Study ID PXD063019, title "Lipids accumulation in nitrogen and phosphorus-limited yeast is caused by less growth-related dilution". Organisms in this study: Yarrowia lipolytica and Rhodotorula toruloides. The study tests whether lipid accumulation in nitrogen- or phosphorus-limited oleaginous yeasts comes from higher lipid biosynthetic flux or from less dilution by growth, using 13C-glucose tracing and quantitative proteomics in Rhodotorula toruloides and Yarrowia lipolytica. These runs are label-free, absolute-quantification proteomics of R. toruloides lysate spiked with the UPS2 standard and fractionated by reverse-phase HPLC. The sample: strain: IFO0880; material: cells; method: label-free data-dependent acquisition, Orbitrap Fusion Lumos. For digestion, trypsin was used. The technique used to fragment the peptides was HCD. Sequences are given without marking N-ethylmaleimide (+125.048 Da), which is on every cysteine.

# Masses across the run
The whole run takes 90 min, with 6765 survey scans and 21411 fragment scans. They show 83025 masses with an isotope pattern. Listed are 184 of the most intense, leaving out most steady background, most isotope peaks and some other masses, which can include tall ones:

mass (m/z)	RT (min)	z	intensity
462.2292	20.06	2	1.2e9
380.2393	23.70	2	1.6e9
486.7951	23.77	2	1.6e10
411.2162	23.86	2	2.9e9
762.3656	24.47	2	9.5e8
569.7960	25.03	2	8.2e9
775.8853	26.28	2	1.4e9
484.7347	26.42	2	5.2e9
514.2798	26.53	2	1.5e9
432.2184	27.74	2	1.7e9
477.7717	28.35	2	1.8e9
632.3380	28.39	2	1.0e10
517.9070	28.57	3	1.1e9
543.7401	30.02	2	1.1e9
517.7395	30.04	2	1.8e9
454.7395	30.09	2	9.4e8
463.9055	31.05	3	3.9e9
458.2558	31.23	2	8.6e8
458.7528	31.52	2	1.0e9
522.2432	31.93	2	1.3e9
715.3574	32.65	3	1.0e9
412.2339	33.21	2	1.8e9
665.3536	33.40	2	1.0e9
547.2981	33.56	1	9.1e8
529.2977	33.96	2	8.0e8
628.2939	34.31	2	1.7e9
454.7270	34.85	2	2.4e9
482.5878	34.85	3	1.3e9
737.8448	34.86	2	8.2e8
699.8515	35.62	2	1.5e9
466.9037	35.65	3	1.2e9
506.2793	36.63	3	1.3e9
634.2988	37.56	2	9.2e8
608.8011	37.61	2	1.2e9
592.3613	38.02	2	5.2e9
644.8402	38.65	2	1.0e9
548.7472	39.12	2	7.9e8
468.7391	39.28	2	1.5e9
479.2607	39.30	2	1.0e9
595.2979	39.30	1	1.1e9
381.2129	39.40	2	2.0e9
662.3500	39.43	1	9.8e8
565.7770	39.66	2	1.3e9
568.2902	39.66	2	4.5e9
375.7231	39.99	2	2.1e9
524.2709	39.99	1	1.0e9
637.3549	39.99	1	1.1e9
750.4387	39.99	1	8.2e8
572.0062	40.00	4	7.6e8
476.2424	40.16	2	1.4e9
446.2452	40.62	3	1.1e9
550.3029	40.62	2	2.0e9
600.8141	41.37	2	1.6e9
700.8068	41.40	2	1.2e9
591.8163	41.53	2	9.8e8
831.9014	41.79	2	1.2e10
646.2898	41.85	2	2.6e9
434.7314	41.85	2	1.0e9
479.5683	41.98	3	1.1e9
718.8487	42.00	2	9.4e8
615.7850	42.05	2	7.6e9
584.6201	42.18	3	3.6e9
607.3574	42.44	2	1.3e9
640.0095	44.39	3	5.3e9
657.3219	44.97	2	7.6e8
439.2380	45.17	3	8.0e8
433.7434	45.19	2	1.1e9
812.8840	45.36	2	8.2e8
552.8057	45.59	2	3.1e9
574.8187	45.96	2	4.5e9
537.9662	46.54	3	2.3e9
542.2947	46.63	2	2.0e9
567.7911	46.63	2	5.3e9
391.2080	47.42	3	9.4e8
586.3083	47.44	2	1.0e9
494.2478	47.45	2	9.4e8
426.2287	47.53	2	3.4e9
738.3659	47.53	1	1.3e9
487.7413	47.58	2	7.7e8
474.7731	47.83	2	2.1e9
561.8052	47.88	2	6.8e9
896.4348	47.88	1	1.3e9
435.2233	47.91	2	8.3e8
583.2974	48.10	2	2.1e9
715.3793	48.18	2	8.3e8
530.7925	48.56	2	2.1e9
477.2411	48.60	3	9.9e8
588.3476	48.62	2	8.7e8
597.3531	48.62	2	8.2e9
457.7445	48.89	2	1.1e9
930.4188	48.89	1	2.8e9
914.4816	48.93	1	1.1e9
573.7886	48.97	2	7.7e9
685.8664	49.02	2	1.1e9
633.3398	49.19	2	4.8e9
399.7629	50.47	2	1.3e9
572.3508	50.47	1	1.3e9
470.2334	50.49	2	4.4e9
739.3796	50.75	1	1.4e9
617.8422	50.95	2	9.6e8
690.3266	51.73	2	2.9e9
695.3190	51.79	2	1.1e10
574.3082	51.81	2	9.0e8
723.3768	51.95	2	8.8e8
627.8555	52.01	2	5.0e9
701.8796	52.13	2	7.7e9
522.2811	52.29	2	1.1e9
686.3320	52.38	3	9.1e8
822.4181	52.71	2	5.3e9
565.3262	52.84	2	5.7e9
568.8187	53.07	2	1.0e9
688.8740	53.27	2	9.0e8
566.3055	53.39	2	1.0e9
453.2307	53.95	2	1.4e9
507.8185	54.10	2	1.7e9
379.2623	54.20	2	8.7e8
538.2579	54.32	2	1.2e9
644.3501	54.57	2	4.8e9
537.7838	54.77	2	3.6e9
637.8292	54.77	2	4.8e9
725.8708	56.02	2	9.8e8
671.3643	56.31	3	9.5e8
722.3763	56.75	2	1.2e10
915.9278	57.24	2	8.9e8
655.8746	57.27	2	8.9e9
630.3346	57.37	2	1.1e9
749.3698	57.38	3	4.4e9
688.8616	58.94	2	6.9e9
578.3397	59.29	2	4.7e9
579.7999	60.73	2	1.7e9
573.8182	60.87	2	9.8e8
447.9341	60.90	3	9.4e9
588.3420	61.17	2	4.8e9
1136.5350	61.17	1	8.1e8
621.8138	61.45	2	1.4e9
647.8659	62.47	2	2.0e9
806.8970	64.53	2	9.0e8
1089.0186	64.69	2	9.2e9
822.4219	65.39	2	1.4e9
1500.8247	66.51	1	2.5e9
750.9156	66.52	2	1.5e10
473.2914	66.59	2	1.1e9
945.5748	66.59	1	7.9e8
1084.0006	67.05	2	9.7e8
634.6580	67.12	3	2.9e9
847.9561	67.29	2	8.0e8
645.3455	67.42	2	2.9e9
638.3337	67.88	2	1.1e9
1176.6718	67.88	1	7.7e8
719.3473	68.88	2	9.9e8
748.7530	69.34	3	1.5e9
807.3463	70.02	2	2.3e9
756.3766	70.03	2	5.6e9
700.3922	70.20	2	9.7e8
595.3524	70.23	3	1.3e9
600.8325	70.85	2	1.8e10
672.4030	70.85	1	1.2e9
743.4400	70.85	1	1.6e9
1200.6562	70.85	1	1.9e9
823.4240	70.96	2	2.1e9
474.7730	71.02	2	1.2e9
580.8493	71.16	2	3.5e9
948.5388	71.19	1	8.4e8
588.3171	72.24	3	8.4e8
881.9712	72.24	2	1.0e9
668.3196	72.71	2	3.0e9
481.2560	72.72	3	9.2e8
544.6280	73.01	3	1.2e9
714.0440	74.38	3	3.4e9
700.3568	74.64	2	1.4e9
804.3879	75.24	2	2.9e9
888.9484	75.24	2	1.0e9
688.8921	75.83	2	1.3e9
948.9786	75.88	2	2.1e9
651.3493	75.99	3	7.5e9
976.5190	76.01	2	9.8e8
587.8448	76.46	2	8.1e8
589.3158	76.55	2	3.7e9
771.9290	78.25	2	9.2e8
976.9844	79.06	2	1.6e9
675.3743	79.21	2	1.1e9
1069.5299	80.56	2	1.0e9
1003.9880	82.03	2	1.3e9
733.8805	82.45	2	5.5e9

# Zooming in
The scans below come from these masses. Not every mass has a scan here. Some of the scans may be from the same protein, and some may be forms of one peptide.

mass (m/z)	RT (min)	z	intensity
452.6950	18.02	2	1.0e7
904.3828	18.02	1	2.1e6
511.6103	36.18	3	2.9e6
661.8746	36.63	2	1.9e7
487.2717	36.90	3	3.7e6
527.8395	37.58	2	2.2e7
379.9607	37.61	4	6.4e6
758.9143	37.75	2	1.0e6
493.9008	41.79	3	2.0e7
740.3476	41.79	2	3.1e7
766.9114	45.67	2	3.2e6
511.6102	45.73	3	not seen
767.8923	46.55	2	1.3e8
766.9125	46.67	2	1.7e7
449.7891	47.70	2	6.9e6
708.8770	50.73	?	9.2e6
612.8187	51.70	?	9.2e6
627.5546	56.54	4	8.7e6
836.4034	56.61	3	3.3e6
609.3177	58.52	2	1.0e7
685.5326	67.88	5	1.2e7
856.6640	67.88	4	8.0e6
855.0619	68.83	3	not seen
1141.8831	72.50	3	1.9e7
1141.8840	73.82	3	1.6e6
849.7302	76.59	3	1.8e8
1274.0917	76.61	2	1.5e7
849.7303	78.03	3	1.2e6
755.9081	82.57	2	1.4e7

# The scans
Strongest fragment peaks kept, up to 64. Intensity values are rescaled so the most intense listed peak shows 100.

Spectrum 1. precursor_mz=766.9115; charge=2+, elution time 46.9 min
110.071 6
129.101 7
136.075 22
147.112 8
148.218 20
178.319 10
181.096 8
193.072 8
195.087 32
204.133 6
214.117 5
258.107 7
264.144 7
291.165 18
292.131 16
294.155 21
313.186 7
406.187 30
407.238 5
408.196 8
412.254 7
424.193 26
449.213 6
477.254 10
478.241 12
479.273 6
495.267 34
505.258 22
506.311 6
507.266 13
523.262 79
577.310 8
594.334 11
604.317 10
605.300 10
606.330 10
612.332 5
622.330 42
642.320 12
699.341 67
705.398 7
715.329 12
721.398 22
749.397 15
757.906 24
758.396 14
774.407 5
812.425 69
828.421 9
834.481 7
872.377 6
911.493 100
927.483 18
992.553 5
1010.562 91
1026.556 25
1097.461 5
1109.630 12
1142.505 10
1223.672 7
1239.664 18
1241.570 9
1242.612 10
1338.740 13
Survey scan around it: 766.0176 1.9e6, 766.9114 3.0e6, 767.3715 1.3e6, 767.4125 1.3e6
Peak identities: -
Sequence: none found

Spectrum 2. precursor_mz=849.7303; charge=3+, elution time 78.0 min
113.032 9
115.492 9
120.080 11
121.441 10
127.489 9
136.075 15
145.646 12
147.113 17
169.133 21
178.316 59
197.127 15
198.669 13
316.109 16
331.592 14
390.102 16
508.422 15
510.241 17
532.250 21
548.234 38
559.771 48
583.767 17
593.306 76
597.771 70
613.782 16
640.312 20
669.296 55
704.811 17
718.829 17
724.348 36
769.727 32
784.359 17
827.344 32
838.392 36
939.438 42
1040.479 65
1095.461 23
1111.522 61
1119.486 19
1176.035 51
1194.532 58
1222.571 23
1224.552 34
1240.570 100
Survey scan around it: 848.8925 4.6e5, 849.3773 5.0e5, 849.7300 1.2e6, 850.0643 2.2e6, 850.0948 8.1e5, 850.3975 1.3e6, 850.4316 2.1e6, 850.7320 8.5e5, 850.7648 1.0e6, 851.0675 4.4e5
Peak identities: 147.113 (y1+ +K), 593.306 (y4+ +PWY), 724.348 (y5+ +M), 838.392 (y6+ +N), 939.438 (y7+ +T), 1040.479 (y8+ +T), 1111.522 (y9+ +A), 1240.570 (y10+ +E), 1119.486 (y19++), 1176.035 (y20++ +I), 784.359 (y20+++), 1224.552 (y21++ +P), 197.127 (b2+ +VP), 532.250 (b10++), 1194.532 (b11+ +M), 597.771 (b11++), 718.829 (b13++ +IE), 169.133 (a2+), 136.075 (Y immonium)
Sequence: VPISGWHGDNMIEATTNMPWYK
Reliability: 0.99

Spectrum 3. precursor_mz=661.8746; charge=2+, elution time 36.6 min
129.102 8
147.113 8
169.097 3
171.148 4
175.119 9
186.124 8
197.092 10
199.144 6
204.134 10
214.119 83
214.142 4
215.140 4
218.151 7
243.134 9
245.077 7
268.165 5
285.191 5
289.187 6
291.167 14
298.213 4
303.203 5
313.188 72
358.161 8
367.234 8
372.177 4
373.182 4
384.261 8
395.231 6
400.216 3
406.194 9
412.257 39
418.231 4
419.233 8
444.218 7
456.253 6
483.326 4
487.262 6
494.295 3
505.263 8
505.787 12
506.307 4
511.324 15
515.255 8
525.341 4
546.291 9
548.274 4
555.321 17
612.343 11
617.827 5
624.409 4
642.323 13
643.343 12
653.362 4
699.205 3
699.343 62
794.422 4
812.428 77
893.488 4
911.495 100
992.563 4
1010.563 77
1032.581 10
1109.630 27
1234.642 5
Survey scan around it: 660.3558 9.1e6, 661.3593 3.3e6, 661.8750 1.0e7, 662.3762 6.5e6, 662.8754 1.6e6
Peak identities: 147.113 (y1+ +K), 204.134 (y2+ +G), 291.167 (y3+ +S), 406.194 (y4+ +D), 505.263 (y5+ +V), 642.323 (y6+ +H), 699.343 (y7+ +G), 812.428 (y8+ +I), 911.495 (y9+ +V), 456.253 (y9++), 1010.563 (y10+ +V), 505.787 (y10++), 1109.630 (y11+ +V), 555.321 (y11++), 612.343 (y12++ +N), 214.119 (b2+ +VN), 313.188 (b3+ +V), 412.257 (b4+ +V), 511.324 (b5+ +V), 624.409 (b6+ +I), 1032.581 (b10+), 129.102 (y1-H2O+), 794.422 (y8-H2O+), 893.488 (y9-H2O+), 992.563 (y10-H2O+), 197.092 (b2-NH3+), 395.231 (b4-NH3+), 494.295 (b5-NH3+), 186.124 (a2+), 285.191 (a3+), 384.261 (a4+), 653.362 (prec-NH3++), 171.148 (internal-VV-CO), 199.144 (internal-VV), 298.213 (internal-VVV)
Sequence: VNVVVIGHVDSGK
Reliability: 0.99

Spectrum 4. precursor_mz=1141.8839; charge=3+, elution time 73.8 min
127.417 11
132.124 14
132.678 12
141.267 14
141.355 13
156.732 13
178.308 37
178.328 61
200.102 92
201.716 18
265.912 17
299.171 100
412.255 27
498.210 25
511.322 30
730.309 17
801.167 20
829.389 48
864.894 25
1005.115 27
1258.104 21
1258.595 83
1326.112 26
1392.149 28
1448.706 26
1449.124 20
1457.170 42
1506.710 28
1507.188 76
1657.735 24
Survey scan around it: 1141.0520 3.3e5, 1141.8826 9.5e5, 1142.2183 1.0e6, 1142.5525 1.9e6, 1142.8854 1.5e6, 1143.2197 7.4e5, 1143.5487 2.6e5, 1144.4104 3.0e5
Peak identities: 829.389 (y13++), 1258.104 (y22++), 1457.170 (y25++ +M[Oxidation]NH), 1506.710 (y26++ +V), 200.102 (b2+ +AQ), 299.171 (b3+ +V), 412.255 (b4+ +I), 511.322 (b5+ +V), 498.210 (internal-VM[Oxidation]NH)
Sequence: AQVIVM[Oxidation]NHPGQIGNGYAPVLDCHTAHIACK
Reliability: 0.60

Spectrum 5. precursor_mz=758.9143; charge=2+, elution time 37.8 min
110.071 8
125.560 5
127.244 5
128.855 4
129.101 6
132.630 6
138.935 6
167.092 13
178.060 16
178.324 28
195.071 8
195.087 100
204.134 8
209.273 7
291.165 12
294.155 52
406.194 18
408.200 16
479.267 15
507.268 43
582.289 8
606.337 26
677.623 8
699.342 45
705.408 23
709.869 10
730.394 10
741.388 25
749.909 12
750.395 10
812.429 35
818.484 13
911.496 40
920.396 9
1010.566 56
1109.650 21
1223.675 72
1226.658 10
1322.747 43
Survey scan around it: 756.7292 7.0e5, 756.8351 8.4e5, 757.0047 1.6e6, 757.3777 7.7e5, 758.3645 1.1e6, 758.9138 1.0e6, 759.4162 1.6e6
Compared with scan 3, the neutral mass is about 194.08 Da heavier. Shared peaks include that scan's y2+, y3+, y4+, y7+, y8+, y9+, y10+ and y11+. Shifted by that mass: that scan's b2+ to 408.200 (b4+ here), b3+ to 507.268 (b5+ here), b4+ to 606.337 (b6+ here), b5+ to 705.408 (b7+ here), b6+ to 818.484 (b8+ here).
Peak identities: 204.134 (y2+ +GK), 291.165 (y3+ +S), 406.194 (y4+ +D), 699.342 (y7+ +GHV), 812.429 (y8+ +I), 911.496 (y9+ +V), 1010.566 (y10+ +V), 1109.650 (y11+ +V), 1223.675 (y12+ +N), 1322.747 (y13+ +V), 730.394 (y14++ +H), 195.087 (b2+ +GH), 294.155 (b3+ +V), 408.200 (b4+ +N), 507.268 (b5+ +V), 606.337 (b6+ +V), 705.408 (b7+ +V), 818.484 (b8+ +I), 1226.658 (b12+), 129.101 (y1-H2O+), 167.092 (a2+), 749.909 (prec-H2O++), 750.395 (prec-NH3++), 110.071 (H immonium)
Sequence: GHVNVVVIGHVDSGK
Reliability: 0.99

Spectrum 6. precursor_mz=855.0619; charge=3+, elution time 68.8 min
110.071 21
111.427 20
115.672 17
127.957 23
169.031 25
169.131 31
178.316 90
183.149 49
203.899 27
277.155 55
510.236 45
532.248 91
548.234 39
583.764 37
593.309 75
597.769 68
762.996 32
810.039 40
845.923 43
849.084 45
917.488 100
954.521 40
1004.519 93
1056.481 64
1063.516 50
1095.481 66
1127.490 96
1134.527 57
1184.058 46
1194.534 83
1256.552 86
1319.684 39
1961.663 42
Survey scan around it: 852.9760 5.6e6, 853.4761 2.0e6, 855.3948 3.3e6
Relative to scan 2, the neutral mass is about 15.99 Da heavier. Recurring here: that scan's b10++, b11+, b11++ and y4+. Shifted by that mass: that scan's y8+ to 1056.481, y10+ to 1256.552.
Peak identities: 593.309 (y4+), 1056.481 (y8+), 1256.552 (y10+ +EA), 1063.516 (b10+), 532.248 (b10++), 1194.534 (b11+ +M), 597.769 (b11++), 1127.490 (b20++), 169.131 (a2+), 110.071 (H immonium)
Sequence: VPISGWHGDNMIEATTNM[Oxidation]PWYK
Reliability: 0.90

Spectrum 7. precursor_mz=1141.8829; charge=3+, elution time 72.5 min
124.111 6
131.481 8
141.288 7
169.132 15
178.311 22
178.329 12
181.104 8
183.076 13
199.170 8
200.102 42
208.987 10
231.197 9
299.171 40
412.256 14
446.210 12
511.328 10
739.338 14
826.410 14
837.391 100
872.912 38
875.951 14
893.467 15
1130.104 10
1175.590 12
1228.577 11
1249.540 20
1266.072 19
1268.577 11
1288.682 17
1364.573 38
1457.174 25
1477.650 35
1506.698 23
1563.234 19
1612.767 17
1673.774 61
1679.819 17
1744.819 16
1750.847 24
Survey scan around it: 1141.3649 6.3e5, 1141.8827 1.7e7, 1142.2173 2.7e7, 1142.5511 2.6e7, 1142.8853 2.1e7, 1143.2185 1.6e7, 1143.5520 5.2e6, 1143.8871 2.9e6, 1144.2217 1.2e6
Peak identities: 446.210 (y3+ +ACK), 1249.540 (y9+), 1364.573 (y10+ +D), 1477.650 (y11+ +L), 739.338 (y11++), 1673.774 (y13+ +PV), 837.391 (y13++), 1744.819 (y14+ +A), 872.912 (y14++), 1266.072 (y22++), 1457.174 (y25++ +MNH), 1506.698 (y26++ +V), 1563.234 (y27++ +I), 1612.767 (y28++ +V), 200.102 (b2+ +AQ), 299.171 (b3+ +V), 412.256 (b4+ +I), 511.328 (b5+ +V), 893.467 (b8+ +MNH), 1175.590 (b11+ +PGQ), 1288.682 (b12+ +I), 1679.819 (b16+), 1750.847 (b17+ +A), 875.951 (b17++), 183.076 (b2-NH3+)
Sequence: AQVIVMNHPGQIGNGYAPVLDCHTAH[Oxidation]IACK
Reliability: 0.45
Alternative assignments: AQVIVMNHPGQIGNGYAPVLDCH[Oxidation]TAHIACK (prob. 0.45)
These differ only in where the modification sits.

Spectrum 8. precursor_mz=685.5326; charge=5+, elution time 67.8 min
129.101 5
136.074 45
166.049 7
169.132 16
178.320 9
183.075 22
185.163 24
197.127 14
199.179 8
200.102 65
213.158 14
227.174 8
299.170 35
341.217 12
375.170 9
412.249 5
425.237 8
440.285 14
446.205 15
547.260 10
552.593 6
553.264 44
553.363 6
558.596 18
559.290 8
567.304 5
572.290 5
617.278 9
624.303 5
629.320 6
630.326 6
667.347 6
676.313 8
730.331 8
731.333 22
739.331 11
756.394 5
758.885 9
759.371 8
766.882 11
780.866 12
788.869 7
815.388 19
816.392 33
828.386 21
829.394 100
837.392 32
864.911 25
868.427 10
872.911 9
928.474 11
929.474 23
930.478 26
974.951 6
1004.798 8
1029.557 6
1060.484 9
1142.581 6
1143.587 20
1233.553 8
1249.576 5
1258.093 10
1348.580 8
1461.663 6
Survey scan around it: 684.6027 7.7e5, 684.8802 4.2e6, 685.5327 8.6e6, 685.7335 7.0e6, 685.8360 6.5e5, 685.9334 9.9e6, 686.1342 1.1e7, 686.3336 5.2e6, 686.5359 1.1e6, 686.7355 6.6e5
Peak identities: 375.170 (y2+ +CK), 446.205 (y3+ +A), 559.290 (y4+ +I), 868.427 (y7+ +TAH), 1233.553 (y9+ +CH), 617.278 (y9++), 1348.580 (y10+ +D), 1461.663 (y11+ +L), 731.333 (y11++), 780.866 (y12++ +V), 829.394 (y13++ +P), 553.264 (y13+++), 864.911 (y14++ +A), 974.951 (y16++ +GY), 1060.484 (y18++ +GN), 1258.093 (y22++), 1004.798 (y26+++), 200.102 (b2+ +AQ), 299.170 (b3+ +V), 412.249 (b4+ +I), 766.882 (b15++), 129.101 (y1-H2O+), 1249.576 (y22-NH3++), 183.075 (b2-NH3+), 169.132 (internal-PV-CO), 185.163 (internal-VI-CO), 197.127 (internal-PV), 213.158 (internal-VI), 341.217 (internal-QVI), 425.237 (internal-PVLD), 440.285 (internal-QVIV), 136.074 (Y immonium)
Sequence: AQVIVM[Oxidation]NHPGQIGNGYAPVLDCHTAHIACK
Reliability: 0.98

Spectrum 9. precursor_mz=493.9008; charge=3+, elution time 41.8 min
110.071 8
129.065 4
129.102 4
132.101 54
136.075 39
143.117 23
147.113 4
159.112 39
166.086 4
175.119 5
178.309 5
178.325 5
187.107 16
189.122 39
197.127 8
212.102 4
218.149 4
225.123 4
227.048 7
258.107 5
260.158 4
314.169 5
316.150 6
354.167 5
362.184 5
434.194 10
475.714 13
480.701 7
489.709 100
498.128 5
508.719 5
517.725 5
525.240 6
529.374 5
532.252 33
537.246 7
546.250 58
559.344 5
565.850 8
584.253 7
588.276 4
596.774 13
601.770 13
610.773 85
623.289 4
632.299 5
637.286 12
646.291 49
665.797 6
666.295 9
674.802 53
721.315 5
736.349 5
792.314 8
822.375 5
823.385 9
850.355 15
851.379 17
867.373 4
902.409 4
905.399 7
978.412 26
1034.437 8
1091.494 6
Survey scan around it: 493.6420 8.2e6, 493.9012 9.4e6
Peak identities: 132.101 (y1+ +L), 189.122 (y2+ +G), 260.158 (y3+ +A), 187.107 (b2+ +SV), 316.150 (b3+ +E), 584.253 (b5+ +MH), 721.315 (b6+ +H), 850.355 (b7+ +E), 978.412 (b8+ +Q), 489.709 (b8++), 1091.494 (b9+ +L), 546.250 (b9++), 610.773 (b10++ +E), 646.291 (b11++ +A), 674.802 (b12++ +G), 480.701 (b8-H2O++), 537.246 (b9-H2O++), 601.770 (b10-H2O++), 637.286 (b11-H2O++), 665.797 (b12-H2O++), 666.295 (b12-NH3++), 159.112 (a2+), 129.065 (internal-AG), 258.107 (internal-EQ), 314.169 (internal-LEA), 110.071 (H immonium)
Sequence: SVEMHHEQLEAGL
Reliability: 0.99

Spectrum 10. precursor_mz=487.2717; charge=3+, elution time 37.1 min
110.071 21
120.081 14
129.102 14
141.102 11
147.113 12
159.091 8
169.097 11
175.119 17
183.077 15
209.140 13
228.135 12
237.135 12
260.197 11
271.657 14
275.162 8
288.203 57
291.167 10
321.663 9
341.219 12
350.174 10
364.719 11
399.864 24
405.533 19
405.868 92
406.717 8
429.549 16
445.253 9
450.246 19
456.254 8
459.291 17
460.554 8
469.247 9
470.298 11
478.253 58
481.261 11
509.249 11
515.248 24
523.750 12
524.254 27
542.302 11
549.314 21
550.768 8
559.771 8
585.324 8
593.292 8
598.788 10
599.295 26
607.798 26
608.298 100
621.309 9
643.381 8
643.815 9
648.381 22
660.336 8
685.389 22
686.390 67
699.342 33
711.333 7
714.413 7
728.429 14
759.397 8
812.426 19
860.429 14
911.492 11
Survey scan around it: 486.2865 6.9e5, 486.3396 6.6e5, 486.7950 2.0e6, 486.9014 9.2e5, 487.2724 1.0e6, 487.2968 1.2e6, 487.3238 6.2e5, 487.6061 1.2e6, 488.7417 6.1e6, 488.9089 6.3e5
Against scan 5, the neutral mass is about 57.02 Da lighter. Recurring here: scan 5's y3+, y7+, y8+ and y9+. Moved by the same mass: that scan's b3+ to 237.135 (b2+ here), b5+ to 450.246 (b4+ here), b6+ to 549.314 (b5+ here), b7+ to 648.381 (b6+ here), y2+ to 147.113 (y1+ here).
Peak identities: 147.113 (y1+ +K), 291.167 (y3+ +SG), 321.663 (y6++ +HVD), 699.342 (y7+ +G), 350.174 (y7++), 812.426 (y8+ +I), 406.717 (y8++), 911.492 (y9+ +V), 456.254 (y9++), 237.135 (b2+ +HV), 450.246 (b4+ +NV), 549.314 (b5+ +V), 275.162 (b5++), 648.381 (b6+ +V), 585.324 (b11++), 129.102 (y1-H2O+), 209.140 (a2+), 110.071 (H immonium)
Sequence: HVNVVVIGHVDSGK
Reliability: 0.99

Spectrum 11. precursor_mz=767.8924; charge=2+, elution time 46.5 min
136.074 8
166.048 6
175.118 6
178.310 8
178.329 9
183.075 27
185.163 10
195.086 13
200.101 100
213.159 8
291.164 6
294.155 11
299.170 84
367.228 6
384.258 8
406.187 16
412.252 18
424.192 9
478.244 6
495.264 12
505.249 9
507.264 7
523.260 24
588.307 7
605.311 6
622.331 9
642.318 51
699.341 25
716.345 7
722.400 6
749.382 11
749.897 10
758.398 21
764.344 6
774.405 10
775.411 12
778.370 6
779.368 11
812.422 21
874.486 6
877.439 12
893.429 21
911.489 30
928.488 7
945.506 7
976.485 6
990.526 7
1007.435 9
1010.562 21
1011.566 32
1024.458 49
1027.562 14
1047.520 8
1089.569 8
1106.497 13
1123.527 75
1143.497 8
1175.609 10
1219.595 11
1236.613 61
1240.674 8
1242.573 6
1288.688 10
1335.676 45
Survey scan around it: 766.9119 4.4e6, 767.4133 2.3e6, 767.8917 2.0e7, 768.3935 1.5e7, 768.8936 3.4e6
Compared with scan 8, this peptide measures about 1888.86 Da lighter. The peaks in common include scan 8's b2+, b3+ and b4+.
Peak identities: 642.318 (y7+), 779.368 (y8+ +H), 893.429 (y9+ +N), 1024.458 (y10+ +M), 1123.527 (y11+ +V), 1236.613 (y12+ +I), 1335.676 (y13+ +V), 200.101 (b2+ +AQ), 299.170 (b3+ +V), 412.252 (b4+ +I), 990.526 (b9+), 1047.520 (b10+ +G), 1175.609 (b11+ +Q), 588.307 (b11++), 1288.688 (b12+ +I), 1007.435 (y10-NH3+), 1106.497 (y11-NH3+), 1219.595 (y12-NH3+), 183.075 (b2-NH3+), 384.258 (a4+), 185.163 (internal-VI-CO), 213.159 (internal-VI)
Sequence: AQVIVMNHPGQIGNG
Reliability: 0.99

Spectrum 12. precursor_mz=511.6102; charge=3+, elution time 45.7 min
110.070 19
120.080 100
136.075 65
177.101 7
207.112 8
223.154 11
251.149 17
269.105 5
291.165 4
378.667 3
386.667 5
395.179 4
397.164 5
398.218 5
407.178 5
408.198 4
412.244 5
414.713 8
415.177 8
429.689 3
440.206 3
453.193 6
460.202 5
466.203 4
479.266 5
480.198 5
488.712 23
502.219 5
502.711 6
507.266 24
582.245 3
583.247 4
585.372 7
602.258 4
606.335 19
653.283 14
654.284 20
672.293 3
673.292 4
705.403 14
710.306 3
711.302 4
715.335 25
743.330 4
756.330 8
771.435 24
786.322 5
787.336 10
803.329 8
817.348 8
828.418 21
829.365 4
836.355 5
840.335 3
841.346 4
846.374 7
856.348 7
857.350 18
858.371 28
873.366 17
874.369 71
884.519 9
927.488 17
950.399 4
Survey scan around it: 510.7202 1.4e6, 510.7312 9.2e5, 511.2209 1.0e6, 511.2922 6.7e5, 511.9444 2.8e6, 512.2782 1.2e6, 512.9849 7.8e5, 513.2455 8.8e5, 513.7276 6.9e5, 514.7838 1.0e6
Peak identities: -
Sequence: no peptide assigned

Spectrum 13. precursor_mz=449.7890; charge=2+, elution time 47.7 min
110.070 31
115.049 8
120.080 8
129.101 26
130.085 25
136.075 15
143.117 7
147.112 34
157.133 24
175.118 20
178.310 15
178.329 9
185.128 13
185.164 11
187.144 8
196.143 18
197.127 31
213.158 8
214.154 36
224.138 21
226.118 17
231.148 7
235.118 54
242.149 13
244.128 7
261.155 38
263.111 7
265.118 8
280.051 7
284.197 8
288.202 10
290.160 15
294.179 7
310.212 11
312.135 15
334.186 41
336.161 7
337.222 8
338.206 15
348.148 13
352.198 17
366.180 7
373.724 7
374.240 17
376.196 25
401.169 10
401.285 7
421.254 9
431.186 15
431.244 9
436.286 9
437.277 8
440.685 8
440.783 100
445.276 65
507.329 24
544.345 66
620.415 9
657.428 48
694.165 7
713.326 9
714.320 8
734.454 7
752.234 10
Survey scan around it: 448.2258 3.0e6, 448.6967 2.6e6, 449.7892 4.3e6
Peak identities: 147.112 (y1+ +K), 261.155 (y2+ +N), 374.240 (y3+ +I), 445.276 (y4+ +A), 544.345 (y5+ +V), 657.428 (y6+ +I), 242.149 (b2+ +QL), 129.101 (y1-H2O+), 130.085 (y1-NH3+), 244.128 (y2-NH3+), 224.138 (b2-H2O+), 337.222 (b3-H2O+), 338.206 (b3-NH3+), 436.286 (b4-H2O+), 437.277 (b4-NH3+), 507.329 (b5-H2O+), 620.415 (b6-H2O+), 734.454 (b7-H2O+), 214.154 (a2+), 440.783 (prec-H2O++), 157.133 (internal-AI-CO), 185.128 (internal-AI), 185.164 (internal-IV-CO), 213.158 (internal-IV), 284.197 (internal-IVA)
Sequence: QLIVAINK
Reliability: 0.99

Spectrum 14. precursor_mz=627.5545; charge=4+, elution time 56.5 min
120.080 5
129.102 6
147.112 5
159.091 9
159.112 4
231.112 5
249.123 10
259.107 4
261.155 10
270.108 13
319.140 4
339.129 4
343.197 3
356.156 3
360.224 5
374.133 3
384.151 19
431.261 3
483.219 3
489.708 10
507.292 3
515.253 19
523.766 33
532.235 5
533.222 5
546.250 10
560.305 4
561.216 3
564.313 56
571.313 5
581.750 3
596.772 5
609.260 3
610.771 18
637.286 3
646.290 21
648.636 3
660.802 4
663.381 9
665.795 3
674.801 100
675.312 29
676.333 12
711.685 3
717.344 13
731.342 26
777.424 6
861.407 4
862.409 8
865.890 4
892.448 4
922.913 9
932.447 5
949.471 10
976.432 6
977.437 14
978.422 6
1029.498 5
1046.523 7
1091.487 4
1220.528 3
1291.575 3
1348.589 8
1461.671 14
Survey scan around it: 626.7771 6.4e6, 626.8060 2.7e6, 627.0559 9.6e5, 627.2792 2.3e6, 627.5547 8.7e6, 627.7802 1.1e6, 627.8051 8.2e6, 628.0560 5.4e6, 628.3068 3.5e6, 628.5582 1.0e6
Relative to scan 9, this peptide measures about 1027.51 Da heavier. Recurring here: scan 9's b8++, b9+, b9++, b10++, b11++ and b12++.
Peak identities: 147.112 (y1+ +K), 360.224 (y3+ +NV), 507.292 (y4+ +F), 564.313 (y5+ +G), 663.381 (y6+ +V), 777.424 (y7+ +N), 892.448 (y8+ +D), 949.471 (y9+ +G), 1046.523 (y10+ +P), 523.766 (y10++), 489.708 (b8++), 1091.487 (b9+ +L), 546.250 (b9++), 1220.528 (b10+ +E), 610.771 (b10++), 1291.575 (b11+ +A), 646.290 (b11++), 1348.589 (b12+ +G), 674.801 (b12++), 1461.671 (b13+ +L), 731.342 (b13++), 865.890 (b16++ +PGD), 922.913 (b17++ +N), 648.636 (b18+++ +V), 129.102 (y1-H2O+), 343.197 (y3-NH3+), 932.447 (y9-NH3+), 1029.498 (y10-NH3+), 515.253 (y10-NH3++), 637.286 (b11-H2O++), 665.795 (b12-H2O++), 159.112 (a2+), 270.108 (internal-PGD), 319.140 (internal-GFN), 384.151 (internal-PGDN), 483.219 (internal-PGDNV), 120.080 (F immonium)
Sequence: SVEMHHEQLEAGLPGDNVGFNVK
Reliability: 0.99
Likely interfering peptide: EFDWDEAVNK, 2+, precursor 626.78. Ions: 261.155 (y2+), 431.261 (y4+), 560.305 (y5+), 861.407 (y7+), 976.432 (y8+)

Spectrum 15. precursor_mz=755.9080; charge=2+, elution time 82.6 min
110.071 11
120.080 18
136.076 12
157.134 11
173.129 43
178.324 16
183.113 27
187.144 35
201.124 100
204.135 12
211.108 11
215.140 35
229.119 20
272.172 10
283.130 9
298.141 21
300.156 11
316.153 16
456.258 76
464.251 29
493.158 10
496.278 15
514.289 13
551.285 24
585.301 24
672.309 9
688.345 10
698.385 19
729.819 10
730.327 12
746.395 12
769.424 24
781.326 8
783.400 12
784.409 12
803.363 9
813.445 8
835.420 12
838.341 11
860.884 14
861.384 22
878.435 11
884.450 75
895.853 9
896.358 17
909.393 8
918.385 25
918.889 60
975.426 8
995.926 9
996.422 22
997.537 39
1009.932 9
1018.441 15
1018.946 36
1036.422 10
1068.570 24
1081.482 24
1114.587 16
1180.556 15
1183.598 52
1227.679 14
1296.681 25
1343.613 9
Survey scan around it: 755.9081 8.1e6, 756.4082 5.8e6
Peak identities: 456.258 (y4+), 585.301 (y5+ +E), 698.385 (y6+ +I), 769.424 (y7+ +A), 884.450 (y8+ +D), 997.537 (y9+ +I), 1068.570 (y10+ +A), 1183.598 (y11+ +D), 1296.681 (y12+ +L), 215.140 (b2+ +TL), 514.289 (b5+ +LDA), 813.445 (b8+ +IDA), 496.278 (b5-H2O+), 187.144 (a2+), 300.156 (internal-LDA)
Sequence: TLLDAIDAIEPPSR
Reliability: 0.99

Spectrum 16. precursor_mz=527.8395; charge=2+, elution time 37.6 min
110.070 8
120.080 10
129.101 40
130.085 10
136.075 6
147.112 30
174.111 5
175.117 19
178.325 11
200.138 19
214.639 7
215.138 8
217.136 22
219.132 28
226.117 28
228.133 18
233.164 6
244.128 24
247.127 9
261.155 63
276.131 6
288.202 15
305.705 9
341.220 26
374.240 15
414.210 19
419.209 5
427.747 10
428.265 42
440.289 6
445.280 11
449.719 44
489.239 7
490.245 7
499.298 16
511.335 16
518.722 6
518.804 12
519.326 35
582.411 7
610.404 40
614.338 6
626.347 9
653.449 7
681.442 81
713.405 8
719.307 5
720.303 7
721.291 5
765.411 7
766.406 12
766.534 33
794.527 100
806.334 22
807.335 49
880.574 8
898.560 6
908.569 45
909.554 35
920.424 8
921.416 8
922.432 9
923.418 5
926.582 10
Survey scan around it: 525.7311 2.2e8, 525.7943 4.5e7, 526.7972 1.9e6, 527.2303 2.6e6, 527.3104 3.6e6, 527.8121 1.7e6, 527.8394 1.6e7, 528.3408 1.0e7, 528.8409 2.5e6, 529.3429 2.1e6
Against scan 13, this peptide measures about 156.10 Da heavier. Recurring here: scan 13's y1+, y2+, y3+ and y4+.
Peak identities: 147.112 (y1+ +K), 261.155 (y2+ +N), 374.240 (y3+ +I), 445.280 (y4+ +A), 898.560 (y8+), 511.335 (b4+), 610.404 (b5+ +V), 305.705 (b5++), 681.442 (b6+ +A), 341.220 (b6++), 794.527 (b7+ +I), 908.569 (b8+ +N), 129.101 (y1-H2O+), 130.085 (y1-NH3+), 244.128 (y2-NH3+), 582.411 (a5+), 653.449 (a6+), 766.534 (a7+), 880.574 (a8+), 519.326 (prec-NH3++), 200.138 (internal-IN-CO), 228.133 (internal-IN)
Sequence: RQLIVAINK
Reliability: 0.99

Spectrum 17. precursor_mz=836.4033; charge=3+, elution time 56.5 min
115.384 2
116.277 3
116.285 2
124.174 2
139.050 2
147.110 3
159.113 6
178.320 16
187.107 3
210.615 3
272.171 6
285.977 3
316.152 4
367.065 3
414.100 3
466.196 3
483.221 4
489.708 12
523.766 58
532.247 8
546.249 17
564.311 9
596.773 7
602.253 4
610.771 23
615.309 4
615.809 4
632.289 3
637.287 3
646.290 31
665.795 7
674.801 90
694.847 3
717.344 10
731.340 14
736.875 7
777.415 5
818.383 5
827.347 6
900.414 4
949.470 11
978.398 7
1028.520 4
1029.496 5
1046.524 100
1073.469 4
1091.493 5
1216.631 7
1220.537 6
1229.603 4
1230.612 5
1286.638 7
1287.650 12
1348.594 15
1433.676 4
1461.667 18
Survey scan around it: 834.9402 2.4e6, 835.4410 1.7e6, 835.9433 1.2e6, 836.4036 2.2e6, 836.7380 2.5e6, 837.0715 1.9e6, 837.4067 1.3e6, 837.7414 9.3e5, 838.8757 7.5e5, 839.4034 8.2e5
Same neutral mass as scan 14, in a different charge state and at about the same time. Recurring here: scan 14's b13+, b13++, y1+, y5+, y7+, y9+, y10+ and y10++.
Peak identities: 147.110 (y1+ +K), 564.311 (y5+), 777.415 (y7+ +NV), 949.470 (y9+ +GD), 1046.524 (y10+ +P), 523.766 (y10++), 1216.631 (y12+ +GL), 187.107 (b2+ +SV), 316.152 (b3+ +E), 978.398 (b8+), 489.708 (b8++), 1091.493 (b9+ +L), 546.249 (b9++), 1220.537 (b10+ +E), 610.771 (b10++), 646.290 (b11++ +A), 1348.594 (b12+ +G), 674.801 (b12++), 1461.667 (b13+ +L), 731.340 (b13++), 1028.520 (y10-H2O+), 1029.496 (y10-NH3+), 1073.469 (b9-H2O+), 602.253 (b10-NH3++), 637.287 (b11-H2O++), 665.795 (b12-H2O++), 159.113 (a2+), 1433.676 (a13+), 483.221 (internal-PGDNV)
Sequence: SVEMHHEQLEAGLPGDNVGFNVK
Reliability: 0.99

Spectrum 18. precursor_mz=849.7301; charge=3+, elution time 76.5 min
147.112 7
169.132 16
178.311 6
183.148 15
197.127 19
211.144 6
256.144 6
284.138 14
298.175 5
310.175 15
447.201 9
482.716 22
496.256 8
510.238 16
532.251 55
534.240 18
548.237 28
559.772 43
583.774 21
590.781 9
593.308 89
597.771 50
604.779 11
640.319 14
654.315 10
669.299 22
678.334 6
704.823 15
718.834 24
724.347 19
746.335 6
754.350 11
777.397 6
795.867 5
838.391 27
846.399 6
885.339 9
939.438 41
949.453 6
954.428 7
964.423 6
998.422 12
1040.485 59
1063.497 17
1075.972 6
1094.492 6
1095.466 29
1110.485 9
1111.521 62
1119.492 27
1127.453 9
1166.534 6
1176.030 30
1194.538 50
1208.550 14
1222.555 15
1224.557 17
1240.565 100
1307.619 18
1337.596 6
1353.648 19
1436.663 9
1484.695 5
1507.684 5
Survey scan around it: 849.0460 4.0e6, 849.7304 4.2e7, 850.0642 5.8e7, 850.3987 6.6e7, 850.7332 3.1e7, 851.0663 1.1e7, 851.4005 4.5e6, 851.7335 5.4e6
Same precursor as scan 2. Shared peaks include that scan's y5+, y6+, y7+, y8+, y9+, y10+, y20++ and y21++.
Peak identities: 147.112 (y1+ +K), 310.175 (y2+ +Y), 496.256 (y3+ +W), 593.308 (y4+ +P), 724.347 (y5+ +M), 838.391 (y6+ +N), 939.438 (y7+ +T), 1040.485 (y8+ +T), 1111.521 (y9+ +A), 1240.565 (y10+ +E), 1353.648 (y11+ +I), 1484.695 (y12+ +M), 954.428 (y16++), 1075.972 (y18++ +GW), 1176.030 (y20++ +IS), 1224.557 (y21++ +P), 197.127 (b2+ +VP), 777.397 (b7+), 949.453 (b9+ +GD), 1063.497 (b10+ +N), 532.251 (b10++), 1194.538 (b11+ +M), 597.771 (b11++), 1307.619 (b12+ +I), 654.315 (b12++), 1436.663 (b13+ +E), 718.834 (b13++), 1507.684 (b14+ +A), 754.350 (b14++), 1094.492 (y9-NH3+), 1222.555 (y10-H2O+), 795.867 (b15-H2O++), 846.399 (b16-H2O++), 169.132 (a2+), 1166.534 (a11+), 183.148 (internal-PI-CO), 211.144 (internal-PI), 256.144 (internal-PW-CO), 284.138 (internal-PW), 298.175 (internal-PIS), 447.201 (internal-PWY), 678.334 (internal-PISGWH)
Sequence: VPISGWHGDNMIEATTNMPWYK
Reliability: 0.99

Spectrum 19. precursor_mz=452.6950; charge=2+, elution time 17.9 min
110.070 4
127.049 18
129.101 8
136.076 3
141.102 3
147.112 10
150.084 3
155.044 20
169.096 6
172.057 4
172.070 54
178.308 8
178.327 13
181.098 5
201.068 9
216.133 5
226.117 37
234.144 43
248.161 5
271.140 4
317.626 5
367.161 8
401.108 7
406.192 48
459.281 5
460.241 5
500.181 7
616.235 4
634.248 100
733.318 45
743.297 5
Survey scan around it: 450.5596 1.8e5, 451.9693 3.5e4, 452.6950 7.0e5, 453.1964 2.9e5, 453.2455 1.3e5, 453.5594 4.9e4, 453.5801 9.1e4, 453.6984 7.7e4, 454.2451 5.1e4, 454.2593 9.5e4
Peak identities: 147.112 (y1+ +K), 234.144 (y2+ +S), 406.192 (y4+ +GD), 634.248 (y5+ +C), 317.626 (y5++), 733.318 (y6+ +V), 367.161 (y6++), 172.070 (b2+ +GN), 271.140 (b3+ +V), 129.101 (y1-H2O+), 216.133 (y2-H2O+), 616.235 (y5-H2O+), 155.044 (b2-NH3+), 401.108 (internal-CGD), 500.181 (internal-VCGD)
Sequence: GNVCGDSK
Reliability: 0.99

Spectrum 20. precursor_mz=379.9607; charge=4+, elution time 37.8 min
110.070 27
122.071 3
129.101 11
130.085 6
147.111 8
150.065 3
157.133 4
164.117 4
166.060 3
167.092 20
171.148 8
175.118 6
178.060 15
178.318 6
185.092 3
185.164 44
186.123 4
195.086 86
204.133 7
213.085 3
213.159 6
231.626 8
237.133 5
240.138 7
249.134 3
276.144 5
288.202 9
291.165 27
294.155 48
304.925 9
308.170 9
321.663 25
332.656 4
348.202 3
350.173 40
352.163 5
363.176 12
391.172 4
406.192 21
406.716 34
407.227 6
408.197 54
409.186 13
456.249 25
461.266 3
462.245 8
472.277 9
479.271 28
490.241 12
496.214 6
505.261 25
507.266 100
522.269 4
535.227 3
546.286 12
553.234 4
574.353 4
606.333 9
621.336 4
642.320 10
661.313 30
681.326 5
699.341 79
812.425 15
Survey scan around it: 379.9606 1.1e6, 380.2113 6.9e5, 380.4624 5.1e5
Same neutral mass as scan 5, in a different charge state and at about the same time. The peaks in common include that scan's b4+, b5+, b6+, y2+, y3+, y4+, y7+ and y8+.
Peak identities: 147.111 (y1+ +K), 204.133 (y2+ +G), 291.165 (y3+ +S), 406.192 (y4+ +D), 505.261 (y5+ +V), 642.320 (y6+ +H), 321.663 (y6++), 699.341 (y7+ +G), 350.173 (y7++), 812.425 (y8+ +I), 406.716 (y8++), 456.249 (y9++ +V), 195.086 (b2+ +GH), 294.155 (b3+ +V), 408.197 (b4+ +N), 507.266 (b5+ +V), 606.333 (b6+ +V), 129.101 (y1-H2O+), 130.085 (y1-NH3+), 186.123 (y2-H2O+), 681.326 (y7-H2O+), 276.144 (b3-H2O+), 391.172 (b4-NH3+), 490.241 (b5-NH3+), 167.092 (a2+), 479.271 (a5+), 185.164 (internal-VI-CO), 213.159 (internal-VI), 237.133 (internal-HV), 308.170 (internal-IGH), 352.163 (internal-HVD), 110.070 (H immonium)
Sequence: GHVNVVVIGHVDSGK
Reliability: 0.99

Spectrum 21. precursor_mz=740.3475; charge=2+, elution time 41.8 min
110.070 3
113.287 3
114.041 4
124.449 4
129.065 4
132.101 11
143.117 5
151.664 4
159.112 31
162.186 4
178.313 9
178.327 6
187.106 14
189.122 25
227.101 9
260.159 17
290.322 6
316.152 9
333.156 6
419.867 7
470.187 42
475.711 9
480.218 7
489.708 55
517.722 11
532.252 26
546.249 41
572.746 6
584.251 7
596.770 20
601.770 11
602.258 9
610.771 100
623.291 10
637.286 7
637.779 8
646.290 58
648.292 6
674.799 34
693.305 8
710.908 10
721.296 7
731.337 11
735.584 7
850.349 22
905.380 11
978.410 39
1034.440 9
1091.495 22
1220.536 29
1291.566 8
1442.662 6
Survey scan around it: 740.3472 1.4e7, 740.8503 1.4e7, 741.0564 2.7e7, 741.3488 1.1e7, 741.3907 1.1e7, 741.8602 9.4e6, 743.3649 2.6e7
Same neutral mass as scan 9, at another charge and at about the same time. The peaks in common include that scan's b9+, b9++, b10++, b11++, b12++, y1+, y2+ and y3+.
Peak identities: 132.101 (y1+ +L), 189.122 (y2+ +G), 260.159 (y3+ +A), 187.106 (b2+ +SV), 316.152 (b3+ +E), 584.251 (b5+ +MH), 721.296 (b6+ +H), 850.349 (b7+ +E), 978.410 (b8+ +Q), 489.708 (b8++), 1091.495 (b9+ +L), 546.249 (b9++), 1220.536 (b10+ +E), 610.771 (b10++), 1291.566 (b11+ +A), 646.290 (b11++), 674.799 (b12++ +G), 601.770 (b10-H2O++), 602.258 (b10-NH3++), 637.286 (b11-H2O++), 637.779 (b11-NH3++), 159.112 (a2+), 731.337 (prec-H2O++), 129.065 (internal-AG), 110.070 (H immonium)
Sequence: SVEMHHEQLEAGL
Reliability: 0.99

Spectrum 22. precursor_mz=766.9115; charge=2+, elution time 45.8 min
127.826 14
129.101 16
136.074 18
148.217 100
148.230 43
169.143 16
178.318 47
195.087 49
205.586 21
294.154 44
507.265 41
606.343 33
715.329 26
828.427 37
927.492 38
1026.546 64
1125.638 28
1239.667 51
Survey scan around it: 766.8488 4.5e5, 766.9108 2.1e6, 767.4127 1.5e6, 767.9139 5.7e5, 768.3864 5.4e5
Against scan 5, the neutral mass is about 15.99 Da heavier. Recurring here: that scan's b2+, b3+, b5+ and b6+. Shifted by that mass: scan 5's y7+ to 715.329, y8+ to 828.427, y9+ to 927.492, y10+ to 1026.546, y11+ to 1125.638.
Peak identities: 715.329 (y7+), 828.427 (y8+ +I), 927.492 (y9+ +V), 1026.546 (y10+ +V), 1125.638 (y11+ +V), 1239.667 (y12+ +N), 195.087 (b2+ +GH), 294.154 (b3+ +V), 507.265 (b5+ +NV), 606.343 (b6+ +V), 129.101 (y1-H2O+)
Sequence: GHVNVVVIGH[Oxidation]VDSGK
Reliability: 0.65

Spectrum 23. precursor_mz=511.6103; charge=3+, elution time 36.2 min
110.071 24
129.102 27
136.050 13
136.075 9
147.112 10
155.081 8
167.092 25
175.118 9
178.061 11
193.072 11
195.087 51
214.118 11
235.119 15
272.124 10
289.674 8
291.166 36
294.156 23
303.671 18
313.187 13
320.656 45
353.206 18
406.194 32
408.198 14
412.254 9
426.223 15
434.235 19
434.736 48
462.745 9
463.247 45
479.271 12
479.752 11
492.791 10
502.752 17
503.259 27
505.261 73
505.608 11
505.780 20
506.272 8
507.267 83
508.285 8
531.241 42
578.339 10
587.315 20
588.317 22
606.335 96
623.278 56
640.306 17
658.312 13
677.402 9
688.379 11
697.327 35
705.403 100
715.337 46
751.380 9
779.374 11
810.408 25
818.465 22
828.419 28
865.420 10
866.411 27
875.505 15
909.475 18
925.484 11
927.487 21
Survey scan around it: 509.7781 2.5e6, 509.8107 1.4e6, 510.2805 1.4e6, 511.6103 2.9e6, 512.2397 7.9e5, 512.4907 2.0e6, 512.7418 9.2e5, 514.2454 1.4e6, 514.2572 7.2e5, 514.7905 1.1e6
Against scan 5, the neutral mass is about 16.00 Da heavier. The peaks in common include scan 5's b2+, b3+, b4+, b5+, b6+, b7+, y3+ and y4+. Shifted by that mass: scan 5's y7+ to 715.337, y8+ to 828.419, y9+ to 927.487.
Peak identities: 147.112 (y1+ +K), 291.166 (y3+ +SG), 406.194 (y4+ +D), 505.261 (y5+ +V), 658.312 (y6+ +H[Oxidation]), 715.337 (y7+ +G), 828.419 (y8+ +I), 927.487 (y9+ +V), 195.087 (b2+ +GH), 294.156 (b3+ +V), 408.198 (b4+ +N), 507.267 (b5+ +V), 606.335 (b6+ +V), 303.671 (b6++), 705.403 (b7+ +V), 353.206 (b7++), 875.505 (b9+ +IG), 129.102 (y1-H2O+), 640.306 (y6-H2O+), 320.656 (y6-H2O++), 697.327 (y7-H2O+), 810.408 (y8-H2O+), 909.475 (y9-H2O+), 688.379 (b7-NH3+), 505.780 (b10-H2O++), 506.272 (b10-NH3++), 167.092 (a2+), 479.271 (a5+), 578.339 (a6+), 505.608 (prec-H2O+++), 214.118 (internal-VN), 313.187 (internal-VNV), 412.254 (internal-VNVV), 110.071 (H immonium)
Sequence: GHVNVVVIGH[Oxidation]VDSGK
Reliability: 0.75

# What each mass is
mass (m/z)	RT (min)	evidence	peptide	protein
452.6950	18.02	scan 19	GNVCGDSK	Elongation factor 1-alpha (A0A2T0AH02)
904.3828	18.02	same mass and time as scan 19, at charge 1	GNVCGDSK	Elongation factor 1-alpha (A0A2T0AH02)
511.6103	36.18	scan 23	GHVNVVVIGH[Oxidation]VDSGK (uncertain)	Elongation factor 1-alpha (A0A2T0AH02), if the peptide is right
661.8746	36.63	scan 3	VNVVVIGHVDSGK	Elongation factor 1-alpha (A0A2T0AH02)
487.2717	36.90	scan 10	HVNVVVIGHVDSGK	Elongation factor 1-alpha (A0A2T0AH02)
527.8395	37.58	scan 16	RQLIVAINK	Elongation factor 1-alpha (A0A2T0AH02)
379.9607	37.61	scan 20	GHVNVVVIGHVDSGK	Elongation factor 1-alpha (A0A2T0AH02)
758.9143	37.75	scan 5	GHVNVVVIGHVDSGK	Elongation factor 1-alpha (A0A2T0AH02)
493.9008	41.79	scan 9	SVEMHHEQLEAGL	Elongation factor 1-alpha (A0A2T0AH02)
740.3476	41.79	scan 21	SVEMHHEQLEAGL	Elongation factor 1-alpha (A0A2T0AH02)
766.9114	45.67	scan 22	GHVNVVVIGH[Oxidation]VDSGK (uncertain)	Elongation factor 1-alpha (A0A2T0AH02), if the peptide is right
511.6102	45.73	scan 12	unlabelled	-
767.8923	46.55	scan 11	AQVIVMNHPGQIGNG	Elongation factor 1-alpha (A0A2T0AH02)
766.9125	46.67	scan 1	unlabelled	-
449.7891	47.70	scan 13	QLIVAINK	Elongation factor 1-alpha (A0A2T0AH02)
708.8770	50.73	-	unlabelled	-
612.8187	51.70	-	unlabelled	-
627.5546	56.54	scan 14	SVEMHHEQLEAGLPGDNVGFNVK	Elongation factor 1-alpha (A0A2T0AH02)
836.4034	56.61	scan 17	SVEMHHEQLEAGLPGDNVGFNVK	Elongation factor 1-alpha (A0A2T0AH02)
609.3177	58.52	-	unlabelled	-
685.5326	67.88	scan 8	AQVIVM[Oxidation]NHPGQIGNGYAPVLDCHTAHIACK	Elongation factor 1-alpha (A0A2T0AH02)
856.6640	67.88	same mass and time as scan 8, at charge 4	AQVIVM[Oxidation]NHPGQIGNGYAPVLDCHTAHIACK	Elongation factor 1-alpha (A0A2T0AH02)
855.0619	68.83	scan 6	VPISGWHGDNMIEATTNM[Oxidation]PWYK	Elongation factor 1-alpha (A0A2T0AH02)
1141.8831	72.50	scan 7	AQVIVMNHPGQIGNGYAPVLDCHTAH[Oxidation]IACK (site uncertain)	Elongation factor 1-alpha (A0A2T0AH02)
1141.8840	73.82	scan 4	AQVIVM[Oxidation]NHPGQIGNGYAPVLDCHTAHIACK (uncertain)	Elongation factor 1-alpha (A0A2T0AH02), if the peptide is right
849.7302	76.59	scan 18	VPISGWHGDNMIEATTNMPWYK	Elongation factor 1-alpha (A0A2T0AH02)
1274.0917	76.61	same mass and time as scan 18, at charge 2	VPISGWHGDNMIEATTNMPWYK	Elongation factor 1-alpha (A0A2T0AH02)
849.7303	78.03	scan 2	VPISGWHGDNMIEATTNMPWYK	Elongation factor 1-alpha (A0A2T0AH02)
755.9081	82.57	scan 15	TLLDAIDAIEPPSR	Elongation factor 1-alpha (A0A2T0AH02)

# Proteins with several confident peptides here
- Scans 2, 3, 5, 6, 7, 8, 9, 10, 11, 13, 14, 15, 16, 17, 18, 19, 20 and 21: 12 peptides of Elongation factor 1-alpha (AAT19DRAFT_12693, A0A2T0AH02). These scans cover residues 6-20, 146-154, 189-210, 225-238, 289-311, 321-328 and 340-369 of its 461 residues. Scans 4, 22 and 23 may belong here too.